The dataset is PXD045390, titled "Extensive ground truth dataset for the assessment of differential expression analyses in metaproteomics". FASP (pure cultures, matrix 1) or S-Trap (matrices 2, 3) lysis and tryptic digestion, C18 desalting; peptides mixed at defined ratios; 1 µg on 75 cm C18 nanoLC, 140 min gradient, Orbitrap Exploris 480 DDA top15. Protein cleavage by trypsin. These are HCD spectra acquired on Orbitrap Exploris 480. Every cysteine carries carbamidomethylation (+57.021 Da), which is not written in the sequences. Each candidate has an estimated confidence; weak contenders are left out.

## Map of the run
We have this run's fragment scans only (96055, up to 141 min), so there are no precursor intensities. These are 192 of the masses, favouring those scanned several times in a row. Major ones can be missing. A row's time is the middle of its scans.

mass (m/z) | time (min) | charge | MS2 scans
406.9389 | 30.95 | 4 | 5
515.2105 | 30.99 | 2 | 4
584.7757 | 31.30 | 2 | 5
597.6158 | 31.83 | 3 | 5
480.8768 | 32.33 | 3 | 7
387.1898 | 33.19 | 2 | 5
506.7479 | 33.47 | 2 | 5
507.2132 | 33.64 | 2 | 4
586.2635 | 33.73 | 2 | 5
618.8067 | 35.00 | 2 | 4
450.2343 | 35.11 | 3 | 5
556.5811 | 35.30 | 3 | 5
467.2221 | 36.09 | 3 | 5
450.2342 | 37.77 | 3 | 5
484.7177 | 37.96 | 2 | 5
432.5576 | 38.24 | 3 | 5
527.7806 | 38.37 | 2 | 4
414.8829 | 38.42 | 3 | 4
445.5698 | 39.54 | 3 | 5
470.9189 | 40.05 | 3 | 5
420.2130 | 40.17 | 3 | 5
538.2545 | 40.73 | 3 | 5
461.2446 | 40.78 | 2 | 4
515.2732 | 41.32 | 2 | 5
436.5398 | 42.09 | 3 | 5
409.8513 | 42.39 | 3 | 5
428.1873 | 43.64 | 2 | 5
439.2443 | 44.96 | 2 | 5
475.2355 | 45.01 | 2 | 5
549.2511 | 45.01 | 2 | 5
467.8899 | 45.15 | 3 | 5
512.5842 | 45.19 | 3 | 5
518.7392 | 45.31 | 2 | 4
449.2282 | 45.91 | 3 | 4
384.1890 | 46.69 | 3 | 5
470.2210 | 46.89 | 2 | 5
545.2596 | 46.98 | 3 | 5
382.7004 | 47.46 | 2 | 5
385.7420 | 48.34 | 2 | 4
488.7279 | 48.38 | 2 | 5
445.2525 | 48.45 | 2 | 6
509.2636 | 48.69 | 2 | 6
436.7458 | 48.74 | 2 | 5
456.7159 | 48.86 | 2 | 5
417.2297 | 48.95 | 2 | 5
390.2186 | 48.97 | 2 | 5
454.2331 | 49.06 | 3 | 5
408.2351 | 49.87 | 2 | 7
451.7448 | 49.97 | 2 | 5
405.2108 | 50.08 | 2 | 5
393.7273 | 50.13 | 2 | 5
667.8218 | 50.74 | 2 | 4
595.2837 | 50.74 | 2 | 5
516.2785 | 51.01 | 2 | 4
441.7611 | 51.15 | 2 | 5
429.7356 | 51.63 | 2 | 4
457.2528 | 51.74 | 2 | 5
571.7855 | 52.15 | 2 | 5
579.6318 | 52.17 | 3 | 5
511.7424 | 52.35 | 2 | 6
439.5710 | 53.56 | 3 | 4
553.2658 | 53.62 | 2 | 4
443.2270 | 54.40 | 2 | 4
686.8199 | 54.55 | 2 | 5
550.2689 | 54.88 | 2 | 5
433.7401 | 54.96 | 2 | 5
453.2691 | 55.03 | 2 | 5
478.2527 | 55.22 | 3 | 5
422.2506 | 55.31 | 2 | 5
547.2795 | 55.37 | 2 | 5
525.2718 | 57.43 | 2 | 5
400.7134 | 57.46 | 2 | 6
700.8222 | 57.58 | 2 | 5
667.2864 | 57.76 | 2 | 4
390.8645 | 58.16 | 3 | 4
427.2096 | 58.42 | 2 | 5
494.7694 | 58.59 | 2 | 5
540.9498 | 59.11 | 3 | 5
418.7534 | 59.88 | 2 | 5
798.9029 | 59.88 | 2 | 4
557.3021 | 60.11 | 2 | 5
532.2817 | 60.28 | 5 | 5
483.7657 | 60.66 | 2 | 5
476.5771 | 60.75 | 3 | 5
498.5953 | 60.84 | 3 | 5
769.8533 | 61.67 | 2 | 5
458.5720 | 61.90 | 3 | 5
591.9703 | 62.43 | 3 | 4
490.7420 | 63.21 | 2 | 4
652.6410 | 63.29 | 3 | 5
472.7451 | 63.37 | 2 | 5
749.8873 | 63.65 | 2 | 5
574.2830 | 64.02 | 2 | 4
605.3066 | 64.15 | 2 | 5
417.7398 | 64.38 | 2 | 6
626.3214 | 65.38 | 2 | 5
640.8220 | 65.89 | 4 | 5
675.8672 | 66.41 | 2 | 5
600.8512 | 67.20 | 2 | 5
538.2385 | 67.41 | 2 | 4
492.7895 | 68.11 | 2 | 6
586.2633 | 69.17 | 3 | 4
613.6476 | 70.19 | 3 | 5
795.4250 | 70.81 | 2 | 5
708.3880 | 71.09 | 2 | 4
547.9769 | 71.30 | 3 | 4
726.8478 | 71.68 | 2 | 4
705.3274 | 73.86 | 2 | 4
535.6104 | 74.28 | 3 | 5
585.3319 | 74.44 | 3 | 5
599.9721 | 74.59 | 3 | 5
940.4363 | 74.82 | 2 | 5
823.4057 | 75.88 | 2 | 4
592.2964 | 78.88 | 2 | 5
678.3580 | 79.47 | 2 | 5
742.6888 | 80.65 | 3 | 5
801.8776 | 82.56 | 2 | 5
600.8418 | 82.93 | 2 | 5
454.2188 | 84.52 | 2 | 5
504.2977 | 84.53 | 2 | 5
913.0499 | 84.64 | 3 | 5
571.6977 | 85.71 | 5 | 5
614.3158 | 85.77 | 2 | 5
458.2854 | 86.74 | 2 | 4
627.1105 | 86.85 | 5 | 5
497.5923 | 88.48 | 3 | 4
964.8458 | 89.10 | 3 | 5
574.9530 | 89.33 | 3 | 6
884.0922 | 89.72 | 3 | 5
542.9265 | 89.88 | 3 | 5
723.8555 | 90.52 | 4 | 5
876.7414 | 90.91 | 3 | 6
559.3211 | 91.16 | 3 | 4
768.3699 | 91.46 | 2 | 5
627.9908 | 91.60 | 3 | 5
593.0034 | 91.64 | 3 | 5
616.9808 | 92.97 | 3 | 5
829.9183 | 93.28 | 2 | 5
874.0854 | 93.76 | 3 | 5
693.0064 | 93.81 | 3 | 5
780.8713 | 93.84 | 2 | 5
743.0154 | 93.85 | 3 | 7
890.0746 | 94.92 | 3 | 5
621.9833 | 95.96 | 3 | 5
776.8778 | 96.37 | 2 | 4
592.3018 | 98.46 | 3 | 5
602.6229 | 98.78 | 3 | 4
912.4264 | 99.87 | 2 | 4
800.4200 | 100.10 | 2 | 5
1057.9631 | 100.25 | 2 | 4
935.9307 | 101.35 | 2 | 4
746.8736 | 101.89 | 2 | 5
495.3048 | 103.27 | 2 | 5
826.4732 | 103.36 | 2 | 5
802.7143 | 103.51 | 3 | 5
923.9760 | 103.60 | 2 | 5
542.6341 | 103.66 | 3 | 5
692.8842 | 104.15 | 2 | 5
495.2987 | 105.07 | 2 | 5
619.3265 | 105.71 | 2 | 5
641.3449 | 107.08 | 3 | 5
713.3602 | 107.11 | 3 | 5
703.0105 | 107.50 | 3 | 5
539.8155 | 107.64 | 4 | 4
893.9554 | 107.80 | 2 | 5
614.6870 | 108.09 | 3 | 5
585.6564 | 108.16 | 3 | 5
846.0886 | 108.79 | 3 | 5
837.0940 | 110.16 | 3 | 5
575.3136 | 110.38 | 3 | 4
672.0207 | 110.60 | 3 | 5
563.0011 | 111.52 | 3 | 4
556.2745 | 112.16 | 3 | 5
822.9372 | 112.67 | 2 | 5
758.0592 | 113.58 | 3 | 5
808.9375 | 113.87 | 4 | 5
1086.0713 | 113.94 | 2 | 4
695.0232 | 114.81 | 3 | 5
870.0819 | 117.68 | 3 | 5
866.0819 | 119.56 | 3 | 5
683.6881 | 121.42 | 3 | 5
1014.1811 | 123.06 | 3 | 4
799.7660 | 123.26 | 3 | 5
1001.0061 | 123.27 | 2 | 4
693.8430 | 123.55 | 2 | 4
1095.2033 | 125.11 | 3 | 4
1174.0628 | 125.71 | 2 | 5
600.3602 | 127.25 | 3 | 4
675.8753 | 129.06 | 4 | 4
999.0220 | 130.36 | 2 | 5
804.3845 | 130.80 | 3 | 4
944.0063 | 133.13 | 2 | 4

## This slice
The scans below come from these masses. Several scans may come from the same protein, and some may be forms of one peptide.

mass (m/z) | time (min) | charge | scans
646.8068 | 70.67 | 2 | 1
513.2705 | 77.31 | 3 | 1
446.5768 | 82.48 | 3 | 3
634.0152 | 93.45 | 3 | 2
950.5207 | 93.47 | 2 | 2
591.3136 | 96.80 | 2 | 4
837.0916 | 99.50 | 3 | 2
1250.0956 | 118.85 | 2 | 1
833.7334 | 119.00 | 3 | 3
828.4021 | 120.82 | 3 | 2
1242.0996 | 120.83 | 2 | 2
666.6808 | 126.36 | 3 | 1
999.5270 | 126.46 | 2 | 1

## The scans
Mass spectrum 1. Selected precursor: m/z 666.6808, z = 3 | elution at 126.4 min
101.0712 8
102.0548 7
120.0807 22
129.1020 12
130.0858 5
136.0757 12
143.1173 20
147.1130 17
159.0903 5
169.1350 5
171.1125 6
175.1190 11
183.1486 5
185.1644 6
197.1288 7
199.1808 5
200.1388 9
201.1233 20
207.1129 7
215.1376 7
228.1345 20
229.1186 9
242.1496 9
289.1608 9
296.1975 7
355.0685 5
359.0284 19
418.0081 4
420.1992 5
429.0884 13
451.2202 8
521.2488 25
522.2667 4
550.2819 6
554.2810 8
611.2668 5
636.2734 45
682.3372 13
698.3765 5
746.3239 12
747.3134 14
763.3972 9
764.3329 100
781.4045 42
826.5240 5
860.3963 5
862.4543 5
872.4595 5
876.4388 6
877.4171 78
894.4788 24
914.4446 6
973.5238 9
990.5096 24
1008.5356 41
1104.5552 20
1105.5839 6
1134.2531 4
Assignments:
| m/z | ion |
|---|---|
| 101.0712 | a1 |
| 102.0548 | immonium E |
| 175.1190 | y1 |
| 200.1388 | internal-LN-CO |
| 201.1233 | internal-EV-CO |
| 228.1345 | internal-LN |
| 229.1186 | internal-EV |
| 242.1496 | internal-LQ |
| 289.1608 | y2 |
| 420.1992 | y3 |
| 451.2202 | b4-NH3 |
| 521.2488 | y4 |
| 550.2819 | b5-NH3 |
| 554.2810 | internal-PIEVD |
| 636.2734 | y5 |
| 682.3372 | b6 |
| 746.3239 | y6-H2O |
| 747.3134 | y6-NH3 |
| 763.3972 | b7-H2O |
| 764.3329 | y6 |
| 781.4045 | b7 |
| 860.3963 | y7-NH3 |
| 877.4171 | y7 |
| 894.4788 | b8 |
| 990.5096 | y8 |
| 1008.5356 | b9 |
| 1104.5552 | y9 |
Proposed peptide: QPIEVDVLNILQDTMNR
How sure: 0.99
Source protein: Protein HflK (hflK, Q1ME84, Rhizobium johnstonii)

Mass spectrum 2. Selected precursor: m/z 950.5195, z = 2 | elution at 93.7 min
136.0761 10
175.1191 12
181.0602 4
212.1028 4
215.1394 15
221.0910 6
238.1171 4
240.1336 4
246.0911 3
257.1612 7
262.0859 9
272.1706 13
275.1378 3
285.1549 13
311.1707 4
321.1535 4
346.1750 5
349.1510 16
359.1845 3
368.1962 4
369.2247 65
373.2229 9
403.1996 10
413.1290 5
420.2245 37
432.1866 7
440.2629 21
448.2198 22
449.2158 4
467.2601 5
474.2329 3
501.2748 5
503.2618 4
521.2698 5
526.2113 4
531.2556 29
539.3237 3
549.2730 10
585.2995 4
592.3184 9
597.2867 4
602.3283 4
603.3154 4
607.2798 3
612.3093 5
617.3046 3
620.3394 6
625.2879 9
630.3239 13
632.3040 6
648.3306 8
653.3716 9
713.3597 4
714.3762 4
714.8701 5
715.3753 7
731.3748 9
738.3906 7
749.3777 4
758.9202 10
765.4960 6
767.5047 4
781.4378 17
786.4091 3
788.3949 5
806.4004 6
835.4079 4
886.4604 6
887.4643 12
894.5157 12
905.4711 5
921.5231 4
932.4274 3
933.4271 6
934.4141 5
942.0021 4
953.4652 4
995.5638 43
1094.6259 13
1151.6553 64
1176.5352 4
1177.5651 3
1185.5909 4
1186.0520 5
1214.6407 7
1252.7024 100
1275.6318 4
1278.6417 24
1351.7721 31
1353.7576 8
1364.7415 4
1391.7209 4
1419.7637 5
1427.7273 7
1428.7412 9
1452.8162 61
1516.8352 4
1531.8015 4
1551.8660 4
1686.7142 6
Assignments:
| m/z | ion |
|---|---|
| 136.0761 | immonium Y |
| 175.1191 | y1 |
| 215.1394 | internal-TI |
| 221.0910 | b2 |
| 272.1706 | y2 |
| 285.1549 | internal-NVA |
| 321.1535 | a4 |
| 349.1510 | b4 |
| 369.2247 | y3 |
| 420.2245 | a5 |
| 440.2629 | y4 |
| 448.2198 | b5 |
| 521.2698 | a6 |
| 531.2556 | b6-H2O |
| 539.3237 | y5 |
| 549.2730 | b6 |
| 620.3394 | a7 |
| 630.3239 | b7-H2O |
| 648.3306 | b7 |
| 653.3716 | y6 |
| 731.3748 | b8-H2O |
| 749.3777 | b8 |
| 781.4378 | y7 |
| 788.3949 | b9-H2O |
| 806.4004 | b9 |
| 887.4643 | b10-H2O |
| 894.5157 | y8 |
| 905.4711 | b10 |
| 942.0021 | parent-NH3++ |
| 995.5638 | y9 |
| 1094.6259 | y10 |
| 1151.6553 | y11 |
| 1252.7024 | y12 |
| 1351.7721 | y13 |
| 1452.8162 | y14 |
| 1531.8015 | b16 |
| 1551.8660 | y15 |
Proposed peptide: YGAGVTVTGVTIQNVAPPR
How sure: 0.99
Source protein: Protein HflK (hflK, Q1ME84, Rhizobium johnstonii)

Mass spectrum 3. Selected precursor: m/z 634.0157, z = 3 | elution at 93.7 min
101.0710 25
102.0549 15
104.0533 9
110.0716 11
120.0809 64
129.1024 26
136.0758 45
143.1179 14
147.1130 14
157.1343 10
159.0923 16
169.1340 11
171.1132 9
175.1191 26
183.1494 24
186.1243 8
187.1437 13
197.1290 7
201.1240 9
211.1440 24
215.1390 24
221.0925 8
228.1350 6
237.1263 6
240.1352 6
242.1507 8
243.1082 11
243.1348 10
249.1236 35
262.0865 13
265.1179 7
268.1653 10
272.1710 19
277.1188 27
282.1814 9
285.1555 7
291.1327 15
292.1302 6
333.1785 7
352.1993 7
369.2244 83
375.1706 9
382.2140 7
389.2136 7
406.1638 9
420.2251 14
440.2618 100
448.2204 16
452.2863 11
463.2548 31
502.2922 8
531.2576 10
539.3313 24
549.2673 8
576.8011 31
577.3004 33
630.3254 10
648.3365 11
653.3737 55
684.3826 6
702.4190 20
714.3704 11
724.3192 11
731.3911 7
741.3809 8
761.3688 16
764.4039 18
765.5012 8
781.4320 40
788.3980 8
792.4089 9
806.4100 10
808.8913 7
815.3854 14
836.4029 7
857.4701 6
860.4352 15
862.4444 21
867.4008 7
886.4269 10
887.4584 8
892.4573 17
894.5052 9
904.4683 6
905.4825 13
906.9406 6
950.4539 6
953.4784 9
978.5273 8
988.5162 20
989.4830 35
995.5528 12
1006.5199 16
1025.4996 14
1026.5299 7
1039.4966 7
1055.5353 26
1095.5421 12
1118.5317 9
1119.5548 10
Same neutral mass as scan 2, at another charge and at about the same time. The peaks in common include that scan's b9, y1, y2, y3, y4, y5, y6 and y7.
Assignments:
| m/z | ion |
|---|---|
| 101.0710 | immonium Q |
| 136.0758 | immonium Y |
| 175.1191 | y1 |
| 221.0925 | b2 |
| 228.1350 | internal-AGV |
| 268.1653 | internal-VAP |
| 272.1710 | y2 |
| 285.1555 | internal-NVA |
| 292.1302 | b3 |
| 352.1993 | y3-NH3 |
| 369.2244 | y3 |
| 420.2251 | a5 |
| 440.2618 | y4 |
| 448.2204 | b5 |
| 531.2576 | b6-H2O |
| 539.3313 | y5 |
| 549.2673 | b6 |
| 630.3254 | b7-H2O |
| 648.3365 | b7 |
| 653.3737 | y6 |
| 764.4039 | y7-NH3 |
| 781.4320 | y7 |
| 788.3980 | b9-H2O |
| 806.4100 | b9 |
| 887.4584 | b10-H2O |
| 978.5273 | a11 |
| 988.5162 | b11-H2O |
| 1006.5199 | b11 |
Proposed peptide: YGAGVTVTGVTIQNVAPPR
How sure: 0.99
Source protein: Protein HflK (hflK, Q1ME84, Rhizobium johnstonii)

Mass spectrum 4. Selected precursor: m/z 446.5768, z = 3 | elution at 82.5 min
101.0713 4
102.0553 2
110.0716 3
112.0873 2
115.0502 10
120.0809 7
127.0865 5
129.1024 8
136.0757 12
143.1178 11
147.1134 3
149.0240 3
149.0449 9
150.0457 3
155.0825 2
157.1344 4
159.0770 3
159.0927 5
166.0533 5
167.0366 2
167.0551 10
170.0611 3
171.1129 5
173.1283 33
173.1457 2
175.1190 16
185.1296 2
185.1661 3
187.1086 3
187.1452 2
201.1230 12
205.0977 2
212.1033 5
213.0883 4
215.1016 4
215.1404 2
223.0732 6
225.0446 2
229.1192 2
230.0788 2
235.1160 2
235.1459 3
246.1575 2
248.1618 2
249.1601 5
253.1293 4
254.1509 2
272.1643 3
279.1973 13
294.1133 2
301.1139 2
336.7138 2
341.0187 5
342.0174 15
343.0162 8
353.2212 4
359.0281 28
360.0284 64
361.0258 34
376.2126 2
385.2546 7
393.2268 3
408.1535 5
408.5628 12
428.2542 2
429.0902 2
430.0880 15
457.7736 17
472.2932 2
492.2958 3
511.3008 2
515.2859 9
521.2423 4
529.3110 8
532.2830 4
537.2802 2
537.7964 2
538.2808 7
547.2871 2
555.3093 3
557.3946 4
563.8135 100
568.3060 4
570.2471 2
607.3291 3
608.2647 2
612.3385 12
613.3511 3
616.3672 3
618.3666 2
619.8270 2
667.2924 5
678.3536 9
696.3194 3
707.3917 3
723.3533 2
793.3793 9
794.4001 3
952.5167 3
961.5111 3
Assignments:
| m/z | ion |
|---|---|
| 102.0553 | immonium E |
| 112.0873 | immonium R-NH3 |
| 115.0502 | b2 |
| 175.1190 | y1 |
| 212.1033 | b3 |
| 279.1973 | y4++ |
| 336.7138 | y5++ |
| 376.2126 | y9+++ |
| 408.5628 | y10+++ |
| 457.7736 | y7++ |
| 515.2859 | y8++ |
| 557.3946 | y4 |
| 563.8135 | y9++ |
| 612.3385 | y10++ |
| 667.2924 | internal-PPDLED |
Proposed peptide: GGPPDLEDIIRR
How sure: 0.99
Source protein: Protein HflK (hflK, Q1ME84, Rhizobium johnstonii)

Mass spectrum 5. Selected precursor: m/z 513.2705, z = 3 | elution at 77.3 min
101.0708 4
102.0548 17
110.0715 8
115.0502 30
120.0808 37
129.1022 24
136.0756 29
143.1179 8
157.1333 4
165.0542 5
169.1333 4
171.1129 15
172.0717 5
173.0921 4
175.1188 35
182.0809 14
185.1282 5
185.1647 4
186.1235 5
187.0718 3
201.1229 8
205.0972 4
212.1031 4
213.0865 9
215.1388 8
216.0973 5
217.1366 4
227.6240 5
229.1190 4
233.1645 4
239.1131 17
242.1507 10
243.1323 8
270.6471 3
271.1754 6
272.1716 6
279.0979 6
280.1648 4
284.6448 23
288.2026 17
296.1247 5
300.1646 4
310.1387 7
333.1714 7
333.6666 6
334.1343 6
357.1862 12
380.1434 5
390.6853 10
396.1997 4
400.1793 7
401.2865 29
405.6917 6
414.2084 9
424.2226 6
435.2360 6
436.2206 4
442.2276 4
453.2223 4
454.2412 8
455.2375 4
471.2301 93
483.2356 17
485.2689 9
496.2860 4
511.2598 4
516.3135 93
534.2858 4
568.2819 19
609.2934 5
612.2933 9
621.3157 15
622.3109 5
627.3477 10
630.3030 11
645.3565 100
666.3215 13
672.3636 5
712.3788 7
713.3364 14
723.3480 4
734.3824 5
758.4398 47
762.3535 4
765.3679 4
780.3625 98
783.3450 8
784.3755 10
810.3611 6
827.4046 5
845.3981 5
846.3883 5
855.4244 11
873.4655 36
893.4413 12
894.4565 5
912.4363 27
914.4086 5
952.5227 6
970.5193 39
Assignments:
| m/z | ion |
|---|---|
| 102.0548 | immonium E |
| 115.0502 | b2 |
| 172.0717 | b3 |
| 175.1188 | y1 |
| 186.1235 | internal-GK |
| 201.1229 | internal-DL-CO |
| 212.1031 | internal-GGP |
| 213.0865 | internal-PD |
| 215.1388 | internal-LE-CO |
| 229.1190 | internal-DL |
| 243.1323 | internal-LE |
| 271.1754 | y2-NH3 |
| 284.6448 | b8++ |
| 288.2026 | y2 |
| 300.1646 | internal-GGGK |
| 310.1387 | internal-PPD |
| 333.1714 | b9++ |
| 357.1862 | b5 |
| 390.6853 | b10++ |
| 396.1997 | b6-H2O |
| 401.2865 | y3 |
| 414.2084 | b6 |
| 453.2223 | b7-H2O |
| 471.2301 | b7 |
| 516.3135 | y4 |
| 534.2858 | y9++ |
| 568.2819 | b8 |
| 627.3477 | y5-H2O |
| 645.3565 | y5 |
| 712.3788 | y14++ |
| 758.4398 | y6 |
| 762.3535 | b10-H2O |
| 780.3625 | b10 |
| 873.4655 | y7 |
| 893.4413 | b11 |
| 970.5193 | y8 |
Proposed peptide: GGGGKGGPPDLEDIIR
How sure: 0.99
Source protein: Protein HflK (hflK, Q1ME84, Rhizobium johnstonii)

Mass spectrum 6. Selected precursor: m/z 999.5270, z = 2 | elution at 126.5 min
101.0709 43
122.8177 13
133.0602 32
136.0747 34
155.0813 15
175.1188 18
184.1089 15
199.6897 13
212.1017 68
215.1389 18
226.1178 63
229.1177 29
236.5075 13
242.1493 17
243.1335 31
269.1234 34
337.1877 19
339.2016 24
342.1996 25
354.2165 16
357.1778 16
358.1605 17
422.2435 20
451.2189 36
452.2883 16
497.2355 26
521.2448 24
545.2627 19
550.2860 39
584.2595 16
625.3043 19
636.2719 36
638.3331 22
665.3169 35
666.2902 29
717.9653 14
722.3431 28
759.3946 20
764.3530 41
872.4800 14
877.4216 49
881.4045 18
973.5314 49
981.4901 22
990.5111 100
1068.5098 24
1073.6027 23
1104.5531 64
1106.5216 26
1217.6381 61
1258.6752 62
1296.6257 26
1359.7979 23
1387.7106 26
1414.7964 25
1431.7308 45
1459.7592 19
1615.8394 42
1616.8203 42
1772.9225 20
Same neutral mass as scan 1, at another charge and at about the same time. The peaks in common include that scan's y1, y4, y5, y7, y8 and y9.
Assignments:
| m/z | ion |
|---|---|
| 101.0709 | a1 |
| 175.1188 | y1 |
| 226.1178 | b2 |
| 339.2016 | b3 |
| 342.1996 | internal-IEV |
| 357.1778 | internal-LQD |
| 451.2189 | b4-NH3 |
| 521.2448 | y4 |
| 550.2860 | b5-NH3 |
| 636.2719 | y5 |
| 665.3169 | b6-NH3 |
| 877.4216 | y7 |
| 990.5111 | y8 |
| 1104.5531 | y9 |
| 1217.6381 | y10 |
| 1431.7308 | y12 |
| 1459.7592 | b13-H2O |
| 1772.9225 | y15 |
Proposed peptide: QPIEVDVLNILQDTMNR
How sure: 0.90
Source protein: Protein HflK (hflK, Q1ME84, Rhizobium johnstonii)

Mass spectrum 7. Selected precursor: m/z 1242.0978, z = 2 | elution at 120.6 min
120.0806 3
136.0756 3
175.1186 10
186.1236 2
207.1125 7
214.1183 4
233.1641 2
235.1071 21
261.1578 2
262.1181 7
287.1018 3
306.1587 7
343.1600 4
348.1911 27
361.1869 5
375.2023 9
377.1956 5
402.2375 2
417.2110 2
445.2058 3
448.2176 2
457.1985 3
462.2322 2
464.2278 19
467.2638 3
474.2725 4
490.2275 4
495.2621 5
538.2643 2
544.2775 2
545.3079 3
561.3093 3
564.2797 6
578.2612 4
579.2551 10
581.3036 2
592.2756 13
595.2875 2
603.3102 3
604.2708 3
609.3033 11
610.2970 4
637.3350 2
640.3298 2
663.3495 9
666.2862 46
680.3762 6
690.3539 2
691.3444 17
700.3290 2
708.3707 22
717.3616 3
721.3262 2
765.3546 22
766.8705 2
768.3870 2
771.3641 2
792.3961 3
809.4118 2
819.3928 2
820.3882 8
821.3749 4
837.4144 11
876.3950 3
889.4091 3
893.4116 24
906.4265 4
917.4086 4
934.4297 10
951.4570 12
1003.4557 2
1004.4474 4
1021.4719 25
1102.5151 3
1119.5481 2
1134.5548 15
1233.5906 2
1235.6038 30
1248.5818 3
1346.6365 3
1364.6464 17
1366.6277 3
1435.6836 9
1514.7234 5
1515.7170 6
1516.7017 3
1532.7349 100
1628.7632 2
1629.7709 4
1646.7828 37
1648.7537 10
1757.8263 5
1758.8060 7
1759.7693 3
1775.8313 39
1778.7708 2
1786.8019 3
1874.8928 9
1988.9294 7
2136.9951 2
Assignments:
| m/z | ion |
|---|---|
| 120.0806 | immonium F |
| 136.0756 | immonium Y |
| 175.1186 | y1 |
| 186.1236 | internal-NV-CO |
| 207.1125 | a2 |
| 214.1183 | internal-NV |
| 233.1641 | internal-LF-CO |
| 235.1071 | b2 |
| 261.1578 | internal-LF |
| 262.1181 | internal-FN |
| 306.1587 | y2 |
| 343.1600 | internal-NVE |
| 348.1911 | b3 |
| 361.1869 | internal-FNV |
| 375.2023 | internal-LFN |
| 377.1956 | y3 |
| 464.2278 | y4 |
| 467.2638 | a4 |
| 474.2725 | internal-LFNV |
| 490.2275 | internal-FNVE |
| 495.2621 | b4 |
| 538.2643 | internal-YLFN |
| 579.2551 | y5 |
| 581.3036 | a5 |
| 592.2756 | b5-NH3 |
| 609.3033 | b5 |
| 640.3298 | internal-PAETLQ |
| 666.2862 | y6 |
| 680.3762 | a6 |
| 690.3539 | b6-H2O |
| 691.3444 | b6-NH3 |
| 708.3707 | b6 |
| 765.3546 | y7 |
| 766.8705 | y14++ |
| 820.3882 | b7-NH3 |
| 837.4144 | b7 |
| 876.3950 | y8-NH3 |
| 893.4116 | y8 |
| 934.4297 | b8-NH3 |
| 951.4570 | b8 |
| 1003.4557 | y9-H2O |
| 1004.4474 | y9-NH3 |
| 1021.4719 | y9 |
| 1102.5151 | b10-NH3 |
| 1119.5481 | b10 |
| 1134.5548 | y10 |
| 1233.5906 | parent-NH3++ |
| 1235.6038 | y11 |
| 1248.5818 | b11 |
| 1346.6365 | y12-H2O |
| 1364.6464 | y12 |
| 1435.6836 | y13 |
| 1514.7234 | y14-H2O |
| 1515.7170 | y14-NH3 |
| 1532.7349 | y14 |
| 1628.7632 | y15-H2O |
| 1629.7709 | y15-H2O isotope |
| 1646.7828 | y15 |
| 1758.8060 | y16-NH3 |
| 1775.8313 | y16 |
| 1874.8928 | y17 |
| 1988.9294 | y18 |
Proposed peptide: AYLFNVENPAETLQQVSDSAMR
How sure: 0.99
Source protein: Protein HflK (hflK, Q1ME84, Rhizobium johnstonii)

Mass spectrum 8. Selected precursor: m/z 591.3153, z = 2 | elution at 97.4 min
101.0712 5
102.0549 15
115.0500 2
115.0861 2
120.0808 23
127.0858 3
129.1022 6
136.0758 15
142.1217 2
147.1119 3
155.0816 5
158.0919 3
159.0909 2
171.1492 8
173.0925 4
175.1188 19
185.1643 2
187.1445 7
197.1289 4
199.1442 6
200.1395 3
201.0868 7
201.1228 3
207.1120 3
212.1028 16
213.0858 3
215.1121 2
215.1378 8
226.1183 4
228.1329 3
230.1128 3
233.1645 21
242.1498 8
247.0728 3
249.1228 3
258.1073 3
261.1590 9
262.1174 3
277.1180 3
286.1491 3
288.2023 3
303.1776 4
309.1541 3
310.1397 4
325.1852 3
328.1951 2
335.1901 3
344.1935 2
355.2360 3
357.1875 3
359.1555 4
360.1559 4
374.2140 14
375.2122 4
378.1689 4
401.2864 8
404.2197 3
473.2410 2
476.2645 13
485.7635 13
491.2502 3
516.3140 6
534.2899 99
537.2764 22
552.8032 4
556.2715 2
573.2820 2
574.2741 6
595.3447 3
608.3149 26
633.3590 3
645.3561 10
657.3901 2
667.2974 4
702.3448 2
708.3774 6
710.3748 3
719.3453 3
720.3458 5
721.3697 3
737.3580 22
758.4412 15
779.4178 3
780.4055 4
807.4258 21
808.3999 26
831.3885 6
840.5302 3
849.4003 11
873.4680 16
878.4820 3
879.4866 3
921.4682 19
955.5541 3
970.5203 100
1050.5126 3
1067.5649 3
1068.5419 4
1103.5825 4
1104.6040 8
Relative to scan 4, the neutral mass is about 156.09 Da lighter. The peaks in common include that scan's b2, b3 and y1. Moved by the same mass, divided by the ion's charge: scan 4's y9++ to 485.7635 (y8++ here), y10++ to 534.2899 (y9++ here).
Assignments:
| m/z | ion |
|---|---|
| 102.0549 | immonium E |
| 115.0500 | b2 |
| 127.0858 | internal-GP-CO |
| 155.0816 | internal-GP |
| 158.0919 | y1-NH3 |
| 175.1188 | y1 |
| 212.1028 | b3 |
| 213.0858 | internal-PD |
| 288.2023 | y2 |
| 309.1541 | b4 |
| 310.1397 | internal-PPD |
| 401.2864 | y3 |
| 485.7635 | y8++ |
| 516.3140 | y4 |
| 534.2899 | y9++ |
| 645.3561 | y5 |
| 667.2974 | internal-PPDLED |
| 758.4412 | y6 |
| 873.4680 | y7 |
| 970.5203 | y8 |
| 1067.5649 | y9 |
Proposed peptide: GGPPDLEDIIR
How sure: 0.90
Source protein: Protein HflK (hflK, Q1ME84, Rhizobium johnstonii)
Probable second peptide in the scan: LTFETQELAEAYAQR, charge 3, m/z 590.63; its peaks: b2 215.1378, y2 303.1776, y3 374.2140, b4 491.2502, y4 537.2764, y5 608.3149, y6 737.3580, y7 808.3999, b7 849.4003

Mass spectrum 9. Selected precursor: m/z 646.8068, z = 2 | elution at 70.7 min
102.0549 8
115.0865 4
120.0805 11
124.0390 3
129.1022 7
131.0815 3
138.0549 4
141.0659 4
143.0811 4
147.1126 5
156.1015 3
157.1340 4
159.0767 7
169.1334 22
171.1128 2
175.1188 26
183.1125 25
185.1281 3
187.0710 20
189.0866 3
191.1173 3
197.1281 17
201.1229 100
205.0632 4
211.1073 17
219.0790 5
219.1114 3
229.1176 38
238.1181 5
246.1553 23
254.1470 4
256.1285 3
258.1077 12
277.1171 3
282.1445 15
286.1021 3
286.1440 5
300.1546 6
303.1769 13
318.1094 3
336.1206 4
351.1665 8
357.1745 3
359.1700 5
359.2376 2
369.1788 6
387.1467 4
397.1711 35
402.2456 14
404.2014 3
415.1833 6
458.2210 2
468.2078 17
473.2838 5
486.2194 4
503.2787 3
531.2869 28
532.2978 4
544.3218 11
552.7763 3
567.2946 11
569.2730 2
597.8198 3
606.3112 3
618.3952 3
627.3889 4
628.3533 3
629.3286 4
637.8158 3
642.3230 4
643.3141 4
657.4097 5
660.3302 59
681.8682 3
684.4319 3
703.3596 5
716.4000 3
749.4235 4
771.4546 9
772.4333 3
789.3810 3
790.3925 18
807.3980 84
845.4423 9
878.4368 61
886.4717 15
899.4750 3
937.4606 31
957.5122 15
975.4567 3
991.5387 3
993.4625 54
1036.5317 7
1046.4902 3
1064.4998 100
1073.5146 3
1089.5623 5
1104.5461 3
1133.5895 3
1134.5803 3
Assignments:
| m/z | ion |
|---|---|
| 102.0549 | a1 |
| 120.0805 | immonium F |
| 159.0767 | internal-AD-CO |
| 171.1128 | internal-VA |
| 175.1188 | y1 |
| 187.0710 | internal-AD |
| 191.1173 | internal-AF-CO |
| 201.1229 | a2 |
| 211.1073 | b2-H2O |
| 219.1114 | internal-AF |
| 229.1176 | b2 |
| 258.1077 | internal-ADA |
| 277.1171 | internal-FE |
| 282.1445 | b3-H2O |
| 300.1546 | b3 |
| 303.1769 | y2 |
| 357.1745 | internal-EVQ |
| 397.1711 | b4-H2O |
| 402.2456 | y3 |
| 404.2014 | y6++ |
| 415.1833 | b4 |
| 458.2210 | a5 |
| 468.2078 | b5-H2O |
| 486.2194 | b5 |
| 531.2869 | y4 |
| 642.3230 | y5-H2O |
| 660.3302 | y5 |
| 789.3810 | y6-H2O |
| 807.3980 | y6 |
| 878.4368 | y7 |
| 975.4567 | y8-H2O |
| 993.4625 | y8 |
| 1046.4902 | y9-H2O |
| 1064.4998 | y9 |
Proposed peptide: EVADAFEEVQR
How sure: 0.99
Source protein: Protein HflK (hflK, Q1ME84, Rhizobium johnstonii)

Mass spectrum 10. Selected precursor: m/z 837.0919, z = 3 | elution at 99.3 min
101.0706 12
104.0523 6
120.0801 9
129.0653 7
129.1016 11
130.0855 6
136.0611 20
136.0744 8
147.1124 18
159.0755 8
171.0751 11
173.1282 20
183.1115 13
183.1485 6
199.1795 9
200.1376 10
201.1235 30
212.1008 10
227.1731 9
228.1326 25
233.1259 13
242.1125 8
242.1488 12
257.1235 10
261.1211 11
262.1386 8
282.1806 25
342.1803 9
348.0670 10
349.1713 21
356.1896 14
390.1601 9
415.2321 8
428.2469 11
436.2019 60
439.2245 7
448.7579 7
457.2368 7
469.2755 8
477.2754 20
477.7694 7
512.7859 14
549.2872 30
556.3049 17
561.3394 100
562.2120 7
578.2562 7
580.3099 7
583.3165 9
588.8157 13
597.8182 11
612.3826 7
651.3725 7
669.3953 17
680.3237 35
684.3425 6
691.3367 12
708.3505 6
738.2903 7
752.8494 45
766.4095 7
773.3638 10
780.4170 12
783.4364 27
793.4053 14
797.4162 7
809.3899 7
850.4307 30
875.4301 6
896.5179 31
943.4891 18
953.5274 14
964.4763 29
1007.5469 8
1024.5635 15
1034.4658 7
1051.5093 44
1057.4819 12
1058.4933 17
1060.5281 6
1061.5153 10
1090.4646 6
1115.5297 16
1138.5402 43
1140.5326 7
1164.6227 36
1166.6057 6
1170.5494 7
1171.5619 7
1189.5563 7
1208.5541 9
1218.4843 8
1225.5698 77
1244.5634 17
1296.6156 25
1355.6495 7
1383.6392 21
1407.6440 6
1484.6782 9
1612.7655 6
Assignments:
| m/z | ion |
|---|---|
| 101.0706 | immonium Q |
| 104.0523 | immonium M |
| 129.0653 | internal-GA |
| 129.1016 | y1-H2O |
| 130.0855 | y1-NH3 |
| 147.1124 | y1 |
| 159.0755 | internal-SA |
| 173.1282 | a2 |
| 183.1115 | b2-H2O |
| 200.1376 | internal-VQ-CO |
| 201.1235 | b2 |
| 228.1326 | internal-VQ |
| 242.1488 | internal-QL |
| 257.1235 | internal-QQ |
| 262.1386 | y2 |
| 282.1806 | b3-H2O |
| 349.1713 | y3 |
| 356.1896 | internal-VQQ |
| 428.2469 | b4 |
| 436.2019 | y4 |
| 457.2368 | internal-TVQQ |
| 469.2755 | internal-VQQL |
| 549.2872 | y5 |
| 556.3049 | b5 |
| 651.3725 | b6-H2O |
| 669.3953 | b6 |
| 680.3237 | y6 |
| 766.4095 | b7-NH3 |
| 783.4364 | b7 |
| 793.4053 | y7 |
| 850.4307 | y8 |
| 896.5179 | b8 |
| 953.5274 | b9 |
| 964.4763 | y9 |
| 1007.5469 | b10-NH3 |
| 1024.5635 | b10 |
| 1034.4658 | y10-NH3 |
| 1051.5093 | y10 |
| 1138.5402 | y11 |
| 1208.5541 | y12-NH3 |
| 1225.5698 | y12 |
| 1296.6156 | y13 |
| 1383.6392 | y14 |
| 1484.6782 | y15 |
| 1612.7655 | y17 |
Proposed peptide: VTVQQLNIGATSASSSNGLMLSSDK with an M+1 precursor
How sure: 0.99
Source protein: Protein HflK (hflK, Q1ME84, Rhizobium johnstonii)

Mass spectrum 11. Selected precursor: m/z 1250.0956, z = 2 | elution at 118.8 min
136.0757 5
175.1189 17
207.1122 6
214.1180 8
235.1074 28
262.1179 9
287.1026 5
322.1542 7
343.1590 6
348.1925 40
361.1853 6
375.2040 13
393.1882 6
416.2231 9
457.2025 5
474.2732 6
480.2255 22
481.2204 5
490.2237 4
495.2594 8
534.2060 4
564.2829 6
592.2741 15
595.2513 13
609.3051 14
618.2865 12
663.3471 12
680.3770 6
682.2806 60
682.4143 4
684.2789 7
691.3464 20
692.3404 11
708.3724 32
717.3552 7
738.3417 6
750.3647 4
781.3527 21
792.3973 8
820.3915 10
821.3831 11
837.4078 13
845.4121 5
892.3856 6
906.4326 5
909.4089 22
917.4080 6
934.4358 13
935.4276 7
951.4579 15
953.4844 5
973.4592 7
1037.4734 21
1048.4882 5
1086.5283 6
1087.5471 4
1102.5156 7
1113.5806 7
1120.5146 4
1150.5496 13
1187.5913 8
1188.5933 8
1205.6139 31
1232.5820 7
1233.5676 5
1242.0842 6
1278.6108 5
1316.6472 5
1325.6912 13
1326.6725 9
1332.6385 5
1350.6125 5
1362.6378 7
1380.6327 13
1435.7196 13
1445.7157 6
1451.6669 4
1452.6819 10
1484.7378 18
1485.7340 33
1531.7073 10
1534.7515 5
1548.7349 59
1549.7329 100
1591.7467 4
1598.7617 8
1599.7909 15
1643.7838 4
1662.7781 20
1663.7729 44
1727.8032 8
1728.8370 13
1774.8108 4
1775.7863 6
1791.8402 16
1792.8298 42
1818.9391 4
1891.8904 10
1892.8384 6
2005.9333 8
Compared with scan 7, this peptide measures about 16.00 Da heavier. Shared peaks include scan 7's b2, b3, b4, b5, b6, b7, b8 and y1. Shifted by that mass: that scan's y2 to 322.1542, y3 to 393.1882, y4 to 480.2255, y5 to 595.2513, y6 to 682.2806.
Assignments:
| m/z | ion |
|---|---|
| 136.0757 | immonium Y |
| 175.1189 | y1 |
| 207.1122 | a2 |
| 214.1180 | internal-NV |
| 235.1074 | b2 |
| 262.1179 | internal-FN |
| 322.1542 | y2 |
| 343.1590 | internal-NVE |
| 348.1925 | b3 |
| 361.1853 | internal-FNV |
| 375.2040 | internal-LFN |
| 393.1882 | y3 |
| 416.2231 | y4-CH4SO |
| 457.2025 | internal-NVEN |
| 474.2732 | internal-LFNV |
| 480.2255 | y4 |
| 495.2594 | b4 |
| 592.2741 | b5-NH3 |
| 595.2513 | y5 |
| 609.3051 | b5 |
| 618.2865 | y6-CH4SO |
| 680.3770 | a6 |
| 682.2806 | y6 |
| 691.3464 | b6-NH3 |
| 708.3724 | b6 |
| 717.3552 | y7-CH4SO |
| 781.3527 | y7 |
| 820.3915 | b7-NH3 |
| 837.4078 | b7 |
| 845.4121 | y8-CH4SO |
| 892.3856 | y8-NH3 |
| 909.4089 | y8 |
| 934.4358 | b8-NH3 |
| 951.4579 | b8 |
| 1037.4734 | y9 |
| 1102.5156 | b10-NH3 |
| 1150.5496 | y10 |
| 1316.6472 | y12-CH4SO |
| 1362.6378 | y12-H2O |
| 1380.6327 | y12 |
| 1451.6669 | y13 |
| 1484.7378 | y14-CH4SO |
| 1531.7073 | y14-NH3 |
| 1548.7349 | y14 |
| 1549.7329 | y14 isotope |
| 1662.7781 | y15 |
| 1774.8108 | y16-NH3 |
| 1791.8402 | y16 |
Proposed peptide: AYLFNVENPAETLQQVSDSAM(+15.99)R
How sure: 0.99
Source protein: Protein HflK (hflK, Q1ME84, Rhizobium johnstonii)

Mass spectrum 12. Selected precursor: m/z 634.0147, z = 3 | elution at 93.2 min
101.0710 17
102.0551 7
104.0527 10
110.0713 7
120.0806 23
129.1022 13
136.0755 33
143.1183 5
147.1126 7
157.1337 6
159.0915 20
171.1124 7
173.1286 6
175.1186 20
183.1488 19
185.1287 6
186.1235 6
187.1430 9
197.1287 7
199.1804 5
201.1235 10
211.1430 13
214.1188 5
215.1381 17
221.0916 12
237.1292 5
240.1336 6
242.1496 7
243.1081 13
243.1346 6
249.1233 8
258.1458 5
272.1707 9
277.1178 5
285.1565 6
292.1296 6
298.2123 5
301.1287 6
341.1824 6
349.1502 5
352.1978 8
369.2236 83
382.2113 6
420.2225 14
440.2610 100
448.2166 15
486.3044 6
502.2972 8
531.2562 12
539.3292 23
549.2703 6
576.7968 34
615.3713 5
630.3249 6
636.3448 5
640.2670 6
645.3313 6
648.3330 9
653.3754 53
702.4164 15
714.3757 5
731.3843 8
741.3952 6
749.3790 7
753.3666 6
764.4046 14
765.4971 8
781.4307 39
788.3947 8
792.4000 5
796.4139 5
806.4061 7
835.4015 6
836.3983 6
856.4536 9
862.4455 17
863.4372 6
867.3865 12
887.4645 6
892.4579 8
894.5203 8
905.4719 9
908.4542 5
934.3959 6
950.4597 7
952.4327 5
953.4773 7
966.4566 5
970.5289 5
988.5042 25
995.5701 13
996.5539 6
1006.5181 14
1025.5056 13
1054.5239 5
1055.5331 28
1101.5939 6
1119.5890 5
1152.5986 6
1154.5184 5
Same neutral mass as scan 2, at another charge and at about the same time. Shared peaks include scan 2's y2, y3, y4, y5, y6, y7, y8 and y9.
Assignments:
| m/z | ion |
|---|---|
| 101.0710 | immonium Q |
| 136.0755 | immonium Y |
| 143.1183 | internal-VA-CO |
| 171.1124 | internal-VA |
| 173.1286 | internal-VT-CO |
| 175.1186 | y1 |
| 186.1235 | internal-NV-CO |
| 187.1430 | internal-TI-CO |
| 197.1287 | internal-TI-H2O |
| 201.1235 | internal-VT |
| 214.1188 | internal-NV |
| 215.1381 | internal-TI |
| 221.0916 | b2 |
| 240.1336 | internal-GVT-H2O |
| 242.1496 | internal-IQ |
| 243.1081 | internal-QN |
| 258.1458 | internal-GVT |
| 272.1707 | y2 |
| 285.1565 | internal-NVA |
| 292.1296 | b3 |
| 349.1502 | b4 |
| 352.1978 | y3-NH3 |
| 369.2236 | y3 |
| 420.2225 | a5 |
| 440.2610 | y4 |
| 448.2166 | b5 |
| 531.2562 | b6-H2O |
| 539.3292 | y5 |
| 549.2703 | b6 |
| 630.3249 | b7-H2O |
| 636.3448 | y6-NH3 |
| 648.3330 | b7 |
| 653.3754 | y6 |
| 749.3790 | b8 |
| 764.4046 | y7-NH3 |
| 781.4307 | y7 |
| 788.3947 | b9-H2O |
| 806.4061 | b9 |
| 887.4645 | b10-H2O |
| 894.5203 | y8 |
| 905.4719 | b10 |
| 988.5042 | b11-H2O |
| 995.5701 | y9 |
| 1006.5181 | b11 |
| 1101.5939 | b12-H2O |
| 1119.5890 | b12 |
Proposed peptide: YGAGVTVTGVTIQNVAPPR
How sure: 0.99
Source protein: Protein HflK (hflK, Q1ME84, Rhizobium johnstonii)

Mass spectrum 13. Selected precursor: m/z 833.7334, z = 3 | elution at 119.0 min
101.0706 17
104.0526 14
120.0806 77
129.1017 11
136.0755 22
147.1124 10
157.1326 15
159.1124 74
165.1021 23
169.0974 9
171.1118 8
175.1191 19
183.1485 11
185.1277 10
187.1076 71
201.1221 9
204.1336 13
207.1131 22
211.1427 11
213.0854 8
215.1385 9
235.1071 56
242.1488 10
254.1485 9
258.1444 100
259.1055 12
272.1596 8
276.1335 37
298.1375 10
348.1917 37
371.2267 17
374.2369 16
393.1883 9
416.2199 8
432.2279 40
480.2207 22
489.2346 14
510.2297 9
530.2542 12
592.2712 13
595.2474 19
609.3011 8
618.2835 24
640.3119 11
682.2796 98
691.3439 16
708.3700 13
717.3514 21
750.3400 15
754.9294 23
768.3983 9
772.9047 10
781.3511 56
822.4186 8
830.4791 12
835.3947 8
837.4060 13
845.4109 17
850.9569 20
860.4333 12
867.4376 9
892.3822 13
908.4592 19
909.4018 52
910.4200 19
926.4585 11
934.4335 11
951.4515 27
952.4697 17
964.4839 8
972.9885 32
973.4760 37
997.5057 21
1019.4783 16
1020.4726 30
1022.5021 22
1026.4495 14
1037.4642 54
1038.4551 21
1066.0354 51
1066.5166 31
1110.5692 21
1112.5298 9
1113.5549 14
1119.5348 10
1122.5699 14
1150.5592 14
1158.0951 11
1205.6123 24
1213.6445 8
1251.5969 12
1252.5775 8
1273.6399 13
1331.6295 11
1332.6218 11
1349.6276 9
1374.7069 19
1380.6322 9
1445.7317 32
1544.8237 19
Same neutral mass as scan 11, at another charge and at about the same time. Recurring here: that scan's y4, y5, y6, y7, y8, y9, y10 and y12.
Assignments:
| m/z | ion |
|---|---|
| 101.0706 | immonium Q |
| 104.0526 | immonium M |
| 120.0806 | immonium F |
| 136.0755 | immonium Y |
| 175.1191 | y1 |
| 207.1131 | a2 |
| 235.1071 | b2 |
| 298.1375 | internal-PAE |
| 348.1917 | b3 |
| 393.1883 | y3 |
| 480.2207 | y4 |
| 510.2297 | y9-H2O++ |
| 592.2712 | b5-NH3 |
| 595.2474 | y5 |
| 609.3011 | b5 |
| 618.2835 | y6-CH4SO |
| 682.2796 | y6 |
| 691.3439 | b6-NH3 |
| 708.3700 | b6 |
| 717.3514 | y7-CH4SO |
| 781.3511 | y7 |
| 837.4060 | b7 |
| 845.4109 | y8-CH4SO |
| 892.3822 | y8-NH3 |
| 909.4018 | y8 |
| 934.4335 | b8-NH3 |
| 951.4515 | b8 |
| 1037.4642 | y9 |
| 1119.5348 | b10 |
| 1150.5592 | y10 |
| 1251.5969 | y11 |
| 1331.6295 | b12-H2O |
| 1332.6218 | b12-NH3 |
| 1349.6276 | b12 |
| 1380.6322 | y12 |
Proposed peptide: AYLFNVENPAETLQQVSDSAM(+15.99)R
How sure: 0.99
Source protein: Protein HflK (hflK, Q1ME84, Rhizobium johnstonii)

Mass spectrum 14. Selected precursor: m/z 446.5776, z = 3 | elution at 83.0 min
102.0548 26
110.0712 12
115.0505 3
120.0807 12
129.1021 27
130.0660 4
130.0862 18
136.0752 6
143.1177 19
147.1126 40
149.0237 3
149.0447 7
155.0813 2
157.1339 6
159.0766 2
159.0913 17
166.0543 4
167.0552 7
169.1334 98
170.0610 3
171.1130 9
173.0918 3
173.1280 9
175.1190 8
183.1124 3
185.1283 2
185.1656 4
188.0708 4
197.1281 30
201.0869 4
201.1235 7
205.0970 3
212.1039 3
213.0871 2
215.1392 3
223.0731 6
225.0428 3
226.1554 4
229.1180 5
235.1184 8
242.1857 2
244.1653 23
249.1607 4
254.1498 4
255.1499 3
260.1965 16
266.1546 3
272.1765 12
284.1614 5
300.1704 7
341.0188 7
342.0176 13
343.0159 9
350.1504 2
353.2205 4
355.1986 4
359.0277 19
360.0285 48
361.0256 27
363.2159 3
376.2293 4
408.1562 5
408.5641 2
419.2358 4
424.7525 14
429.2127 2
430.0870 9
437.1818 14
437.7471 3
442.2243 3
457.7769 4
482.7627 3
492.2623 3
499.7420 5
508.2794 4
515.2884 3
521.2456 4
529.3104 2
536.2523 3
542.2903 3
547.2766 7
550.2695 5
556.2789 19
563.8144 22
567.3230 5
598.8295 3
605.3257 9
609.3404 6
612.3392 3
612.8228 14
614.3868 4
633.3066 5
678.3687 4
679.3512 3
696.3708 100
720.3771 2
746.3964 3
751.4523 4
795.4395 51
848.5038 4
The same precursor as scan 4. Recurring here: that scan's b2, b3, y1, y7++, y8++, y9++, y10++ and y10+++.
Assignments:
| m/z | ion |
|---|---|
| 102.0548 | immonium E |
| 115.0505 | b2 |
| 175.1190 | y1 |
| 212.1039 | b3 |
| 408.5641 | y10+++ |
| 457.7769 | y7++ |
| 515.2884 | y8++ |
| 563.8144 | y9++ |
| 612.3392 | y10++ |
Proposed peptide: GGPPDLEDIIRR
How sure: 0.90
Source protein: Protein HflK (hflK, Q1ME84, Rhizobium johnstonii)

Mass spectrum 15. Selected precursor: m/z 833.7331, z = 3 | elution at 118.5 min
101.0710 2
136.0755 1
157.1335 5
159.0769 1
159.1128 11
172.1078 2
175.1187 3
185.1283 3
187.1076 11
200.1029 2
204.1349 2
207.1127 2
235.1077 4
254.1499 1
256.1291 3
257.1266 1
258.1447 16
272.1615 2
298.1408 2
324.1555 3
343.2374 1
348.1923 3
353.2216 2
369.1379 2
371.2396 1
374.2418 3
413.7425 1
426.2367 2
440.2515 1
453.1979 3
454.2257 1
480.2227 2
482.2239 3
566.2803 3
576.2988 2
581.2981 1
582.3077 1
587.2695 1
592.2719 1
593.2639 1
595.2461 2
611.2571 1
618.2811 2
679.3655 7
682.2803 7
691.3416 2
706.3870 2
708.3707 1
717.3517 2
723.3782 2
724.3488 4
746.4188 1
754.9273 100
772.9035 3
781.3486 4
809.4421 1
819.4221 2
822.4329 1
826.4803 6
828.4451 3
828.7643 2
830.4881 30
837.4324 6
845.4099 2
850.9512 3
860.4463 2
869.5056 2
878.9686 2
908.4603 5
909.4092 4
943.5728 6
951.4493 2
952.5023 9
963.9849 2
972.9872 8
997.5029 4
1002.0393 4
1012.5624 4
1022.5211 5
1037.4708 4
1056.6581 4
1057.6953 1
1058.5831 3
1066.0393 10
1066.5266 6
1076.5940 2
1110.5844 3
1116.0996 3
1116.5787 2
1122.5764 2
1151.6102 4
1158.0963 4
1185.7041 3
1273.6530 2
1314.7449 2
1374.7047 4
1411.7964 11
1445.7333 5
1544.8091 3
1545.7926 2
Same neutral mass as scan 11, at another charge and at about the same time. Recurring here: that scan's b8, y1, y4, y5, y6, y7, y8 and y9.
Assignments:
| m/z | ion |
|---|---|
| 101.0710 | immonium Q |
| 136.0755 | immonium Y |
| 175.1187 | y1 |
| 207.1127 | a2 |
| 235.1077 | b2 |
| 348.1923 | b3 |
| 480.2227 | y4 |
| 592.2719 | b5-NH3 |
| 595.2461 | y5 |
| 618.2811 | y6-CH4SO |
| 682.2803 | y6 |
| 691.3416 | b6-NH3 |
| 708.3707 | b6 |
| 717.3517 | y7-CH4SO |
| 781.3486 | y7 |
| 845.4099 | y8-CH4SO |
| 909.4092 | y8 |
| 951.4493 | b8 |
| 1037.4708 | y9 |
Proposed peptide: AYLFNVENPAETLQQVSDSAM(+15.99)R
How sure: 0.90
Source protein: Protein HflK (hflK, Q1ME84, Rhizobium johnstonii)
Probable second peptide in the scan: SVALSVEDGVVATYIHNAVSDGLGK, charge 3, m/z 834.44; its peaks: b2 187.1076, y2 204.1349, b3 258.1447, y4 374.2418, y6 576.2988, y9 860.4463, y10 997.5029, y11 1110.5844, y12 1273.6530, y13 1374.7047, y14 1445.7333, y15 1544.8091

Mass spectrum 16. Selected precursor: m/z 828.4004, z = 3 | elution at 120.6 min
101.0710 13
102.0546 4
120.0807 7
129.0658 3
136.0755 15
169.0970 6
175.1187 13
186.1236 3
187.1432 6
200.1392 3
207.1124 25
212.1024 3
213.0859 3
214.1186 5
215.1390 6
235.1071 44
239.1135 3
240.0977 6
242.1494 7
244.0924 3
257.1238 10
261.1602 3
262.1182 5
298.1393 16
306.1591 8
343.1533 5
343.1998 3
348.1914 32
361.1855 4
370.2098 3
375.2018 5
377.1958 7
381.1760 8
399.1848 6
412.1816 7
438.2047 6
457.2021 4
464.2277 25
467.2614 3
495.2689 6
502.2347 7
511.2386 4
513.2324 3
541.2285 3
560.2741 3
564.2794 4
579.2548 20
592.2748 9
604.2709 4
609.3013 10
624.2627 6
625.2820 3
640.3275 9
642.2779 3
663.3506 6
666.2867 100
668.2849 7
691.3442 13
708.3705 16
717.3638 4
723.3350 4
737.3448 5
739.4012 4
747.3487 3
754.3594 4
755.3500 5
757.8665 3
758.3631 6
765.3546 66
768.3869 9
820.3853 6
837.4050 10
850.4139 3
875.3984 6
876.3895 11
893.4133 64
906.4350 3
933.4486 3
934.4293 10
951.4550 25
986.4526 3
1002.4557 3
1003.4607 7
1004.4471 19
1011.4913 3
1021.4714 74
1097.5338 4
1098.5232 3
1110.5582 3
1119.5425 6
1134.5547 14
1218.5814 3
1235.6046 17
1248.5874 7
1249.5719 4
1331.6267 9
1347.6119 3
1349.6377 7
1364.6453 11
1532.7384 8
Same neutral mass as scan 7, in a different charge state and at about the same time. Recurring here: scan 7's y6, y7, y8, y9, y10, y11, y12 and y14.
Assignments:
| m/z | ion |
|---|---|
| 101.0710 | immonium Q |
| 102.0546 | immonium E |
| 120.0807 | immonium F |
| 136.0755 | immonium Y |
| 169.0970 | internal-PA |
| 175.1187 | y1 |
| 186.1236 | internal-NV-CO |
| 187.1432 | internal-TL-CO |
| 207.1124 | a2 |
| 212.1024 | internal-NP |
| 214.1186 | internal-NV |
| 215.1390 | internal-TL |
| 235.1071 | b2 |
| 242.1494 | internal-LQ |
| 244.0924 | internal-EN |
| 257.1238 | internal-QQ |
| 261.1602 | internal-LF |
| 262.1182 | internal-FN |
| 298.1393 | internal-PAE |
| 306.1591 | y2 |
| 343.1998 | internal-TLQ |
| 348.1914 | b3 |
| 361.1855 | internal-FNV |
| 370.2098 | internal-LQQ |
| 375.2018 | internal-LFN |
| 377.1958 | y3 |
| 399.1848 | internal-PAET |
| 412.1816 | internal-ENPA |
| 438.2047 | y8-H2O++ |
| 457.2021 | internal-NVEN |
| 464.2277 | y4 |
| 502.2347 | y9-H2O++ |
| 511.2386 | y9++ |
| 579.2548 | y5 |
| 592.2748 | b5-NH3 |
| 609.3013 | b5 |
| 640.3275 | internal-PAETLQ |
| 666.2867 | y6 |
| 691.3442 | b6-NH3 |
| 708.3705 | b6 |
| 747.3487 | y7-H2O |
| 757.8665 | y14-H2O++ |
| 758.3631 | y14-NH3++ |
| 765.3546 | y7 |
| 820.3853 | b7-NH3 |
| 837.4050 | b7 |
| 875.3984 | y8-H2O |
| 876.3895 | y8-NH3 |
| 893.4133 | y8 |
| 933.4486 | b8-H2O |
| 934.4293 | b8-NH3 |
| 951.4550 | b8 |
| 986.4526 | y18-NH3++ |
| 1003.4607 | y9-H2O |
| 1004.4471 | y9-NH3 |
| 1021.4714 | y9 |
| 1119.5425 | b10 |
| 1134.5547 | y10 |
| 1218.5814 | y11-NH3 |
| 1235.6046 | y11 |
| 1248.5874 | b11 |
| 1331.6267 | b12-H2O |
| 1347.6119 | y12-NH3 |
| 1349.6377 | b12 |
| 1364.6453 | y12 |
| 1532.7384 | y14 |
Proposed peptide: AYLFNVENPAETLQQVSDSAMR
How sure: 0.99
Source protein: Protein HflK (hflK, Q1ME84, Rhizobium johnstonii)

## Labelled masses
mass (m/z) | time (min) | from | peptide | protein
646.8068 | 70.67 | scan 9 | EVADAFEEVQR | hflK
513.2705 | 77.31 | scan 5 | GGGGKGGPPDLEDIIR | hflK
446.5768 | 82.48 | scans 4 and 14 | GGPPDLEDIIRR | hflK
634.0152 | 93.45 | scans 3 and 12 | YGAGVTVTGVTIQNVAPPR | hflK
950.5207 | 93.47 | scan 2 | YGAGVTVTGVTIQNVAPPR | hflK
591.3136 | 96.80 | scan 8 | GGPPDLEDIIR | hflK
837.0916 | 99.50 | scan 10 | VTVQQLNIGATSASSSNGLMLSSDK with an M+1 precursor | hflK
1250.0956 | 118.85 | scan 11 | AYLFNVENPAETLQQVSDSAM(+15.99)R | hflK
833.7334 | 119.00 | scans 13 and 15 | AYLFNVENPAETLQQVSDSAM(+15.99)R | hflK
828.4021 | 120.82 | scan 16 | AYLFNVENPAETLQQVSDSAMR | hflK
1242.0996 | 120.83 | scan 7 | AYLFNVENPAETLQQVSDSAMR | hflK
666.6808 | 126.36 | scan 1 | QPIEVDVLNILQDTMNR | hflK
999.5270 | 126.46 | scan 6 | QPIEVDVLNILQDTMNR | hflK

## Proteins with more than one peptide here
- Scans 1, 2, 3, 4, 5, 6, 7, 8, 9, 10, 11, 12, 13, 14, 15 and 16: 8 peptides of Protein HflK (hflK, Q1ME84, Rhizobium johnstonii). These scans cover residues 33-49, 124-148, 166-187 and 204-250 of its 360 residues.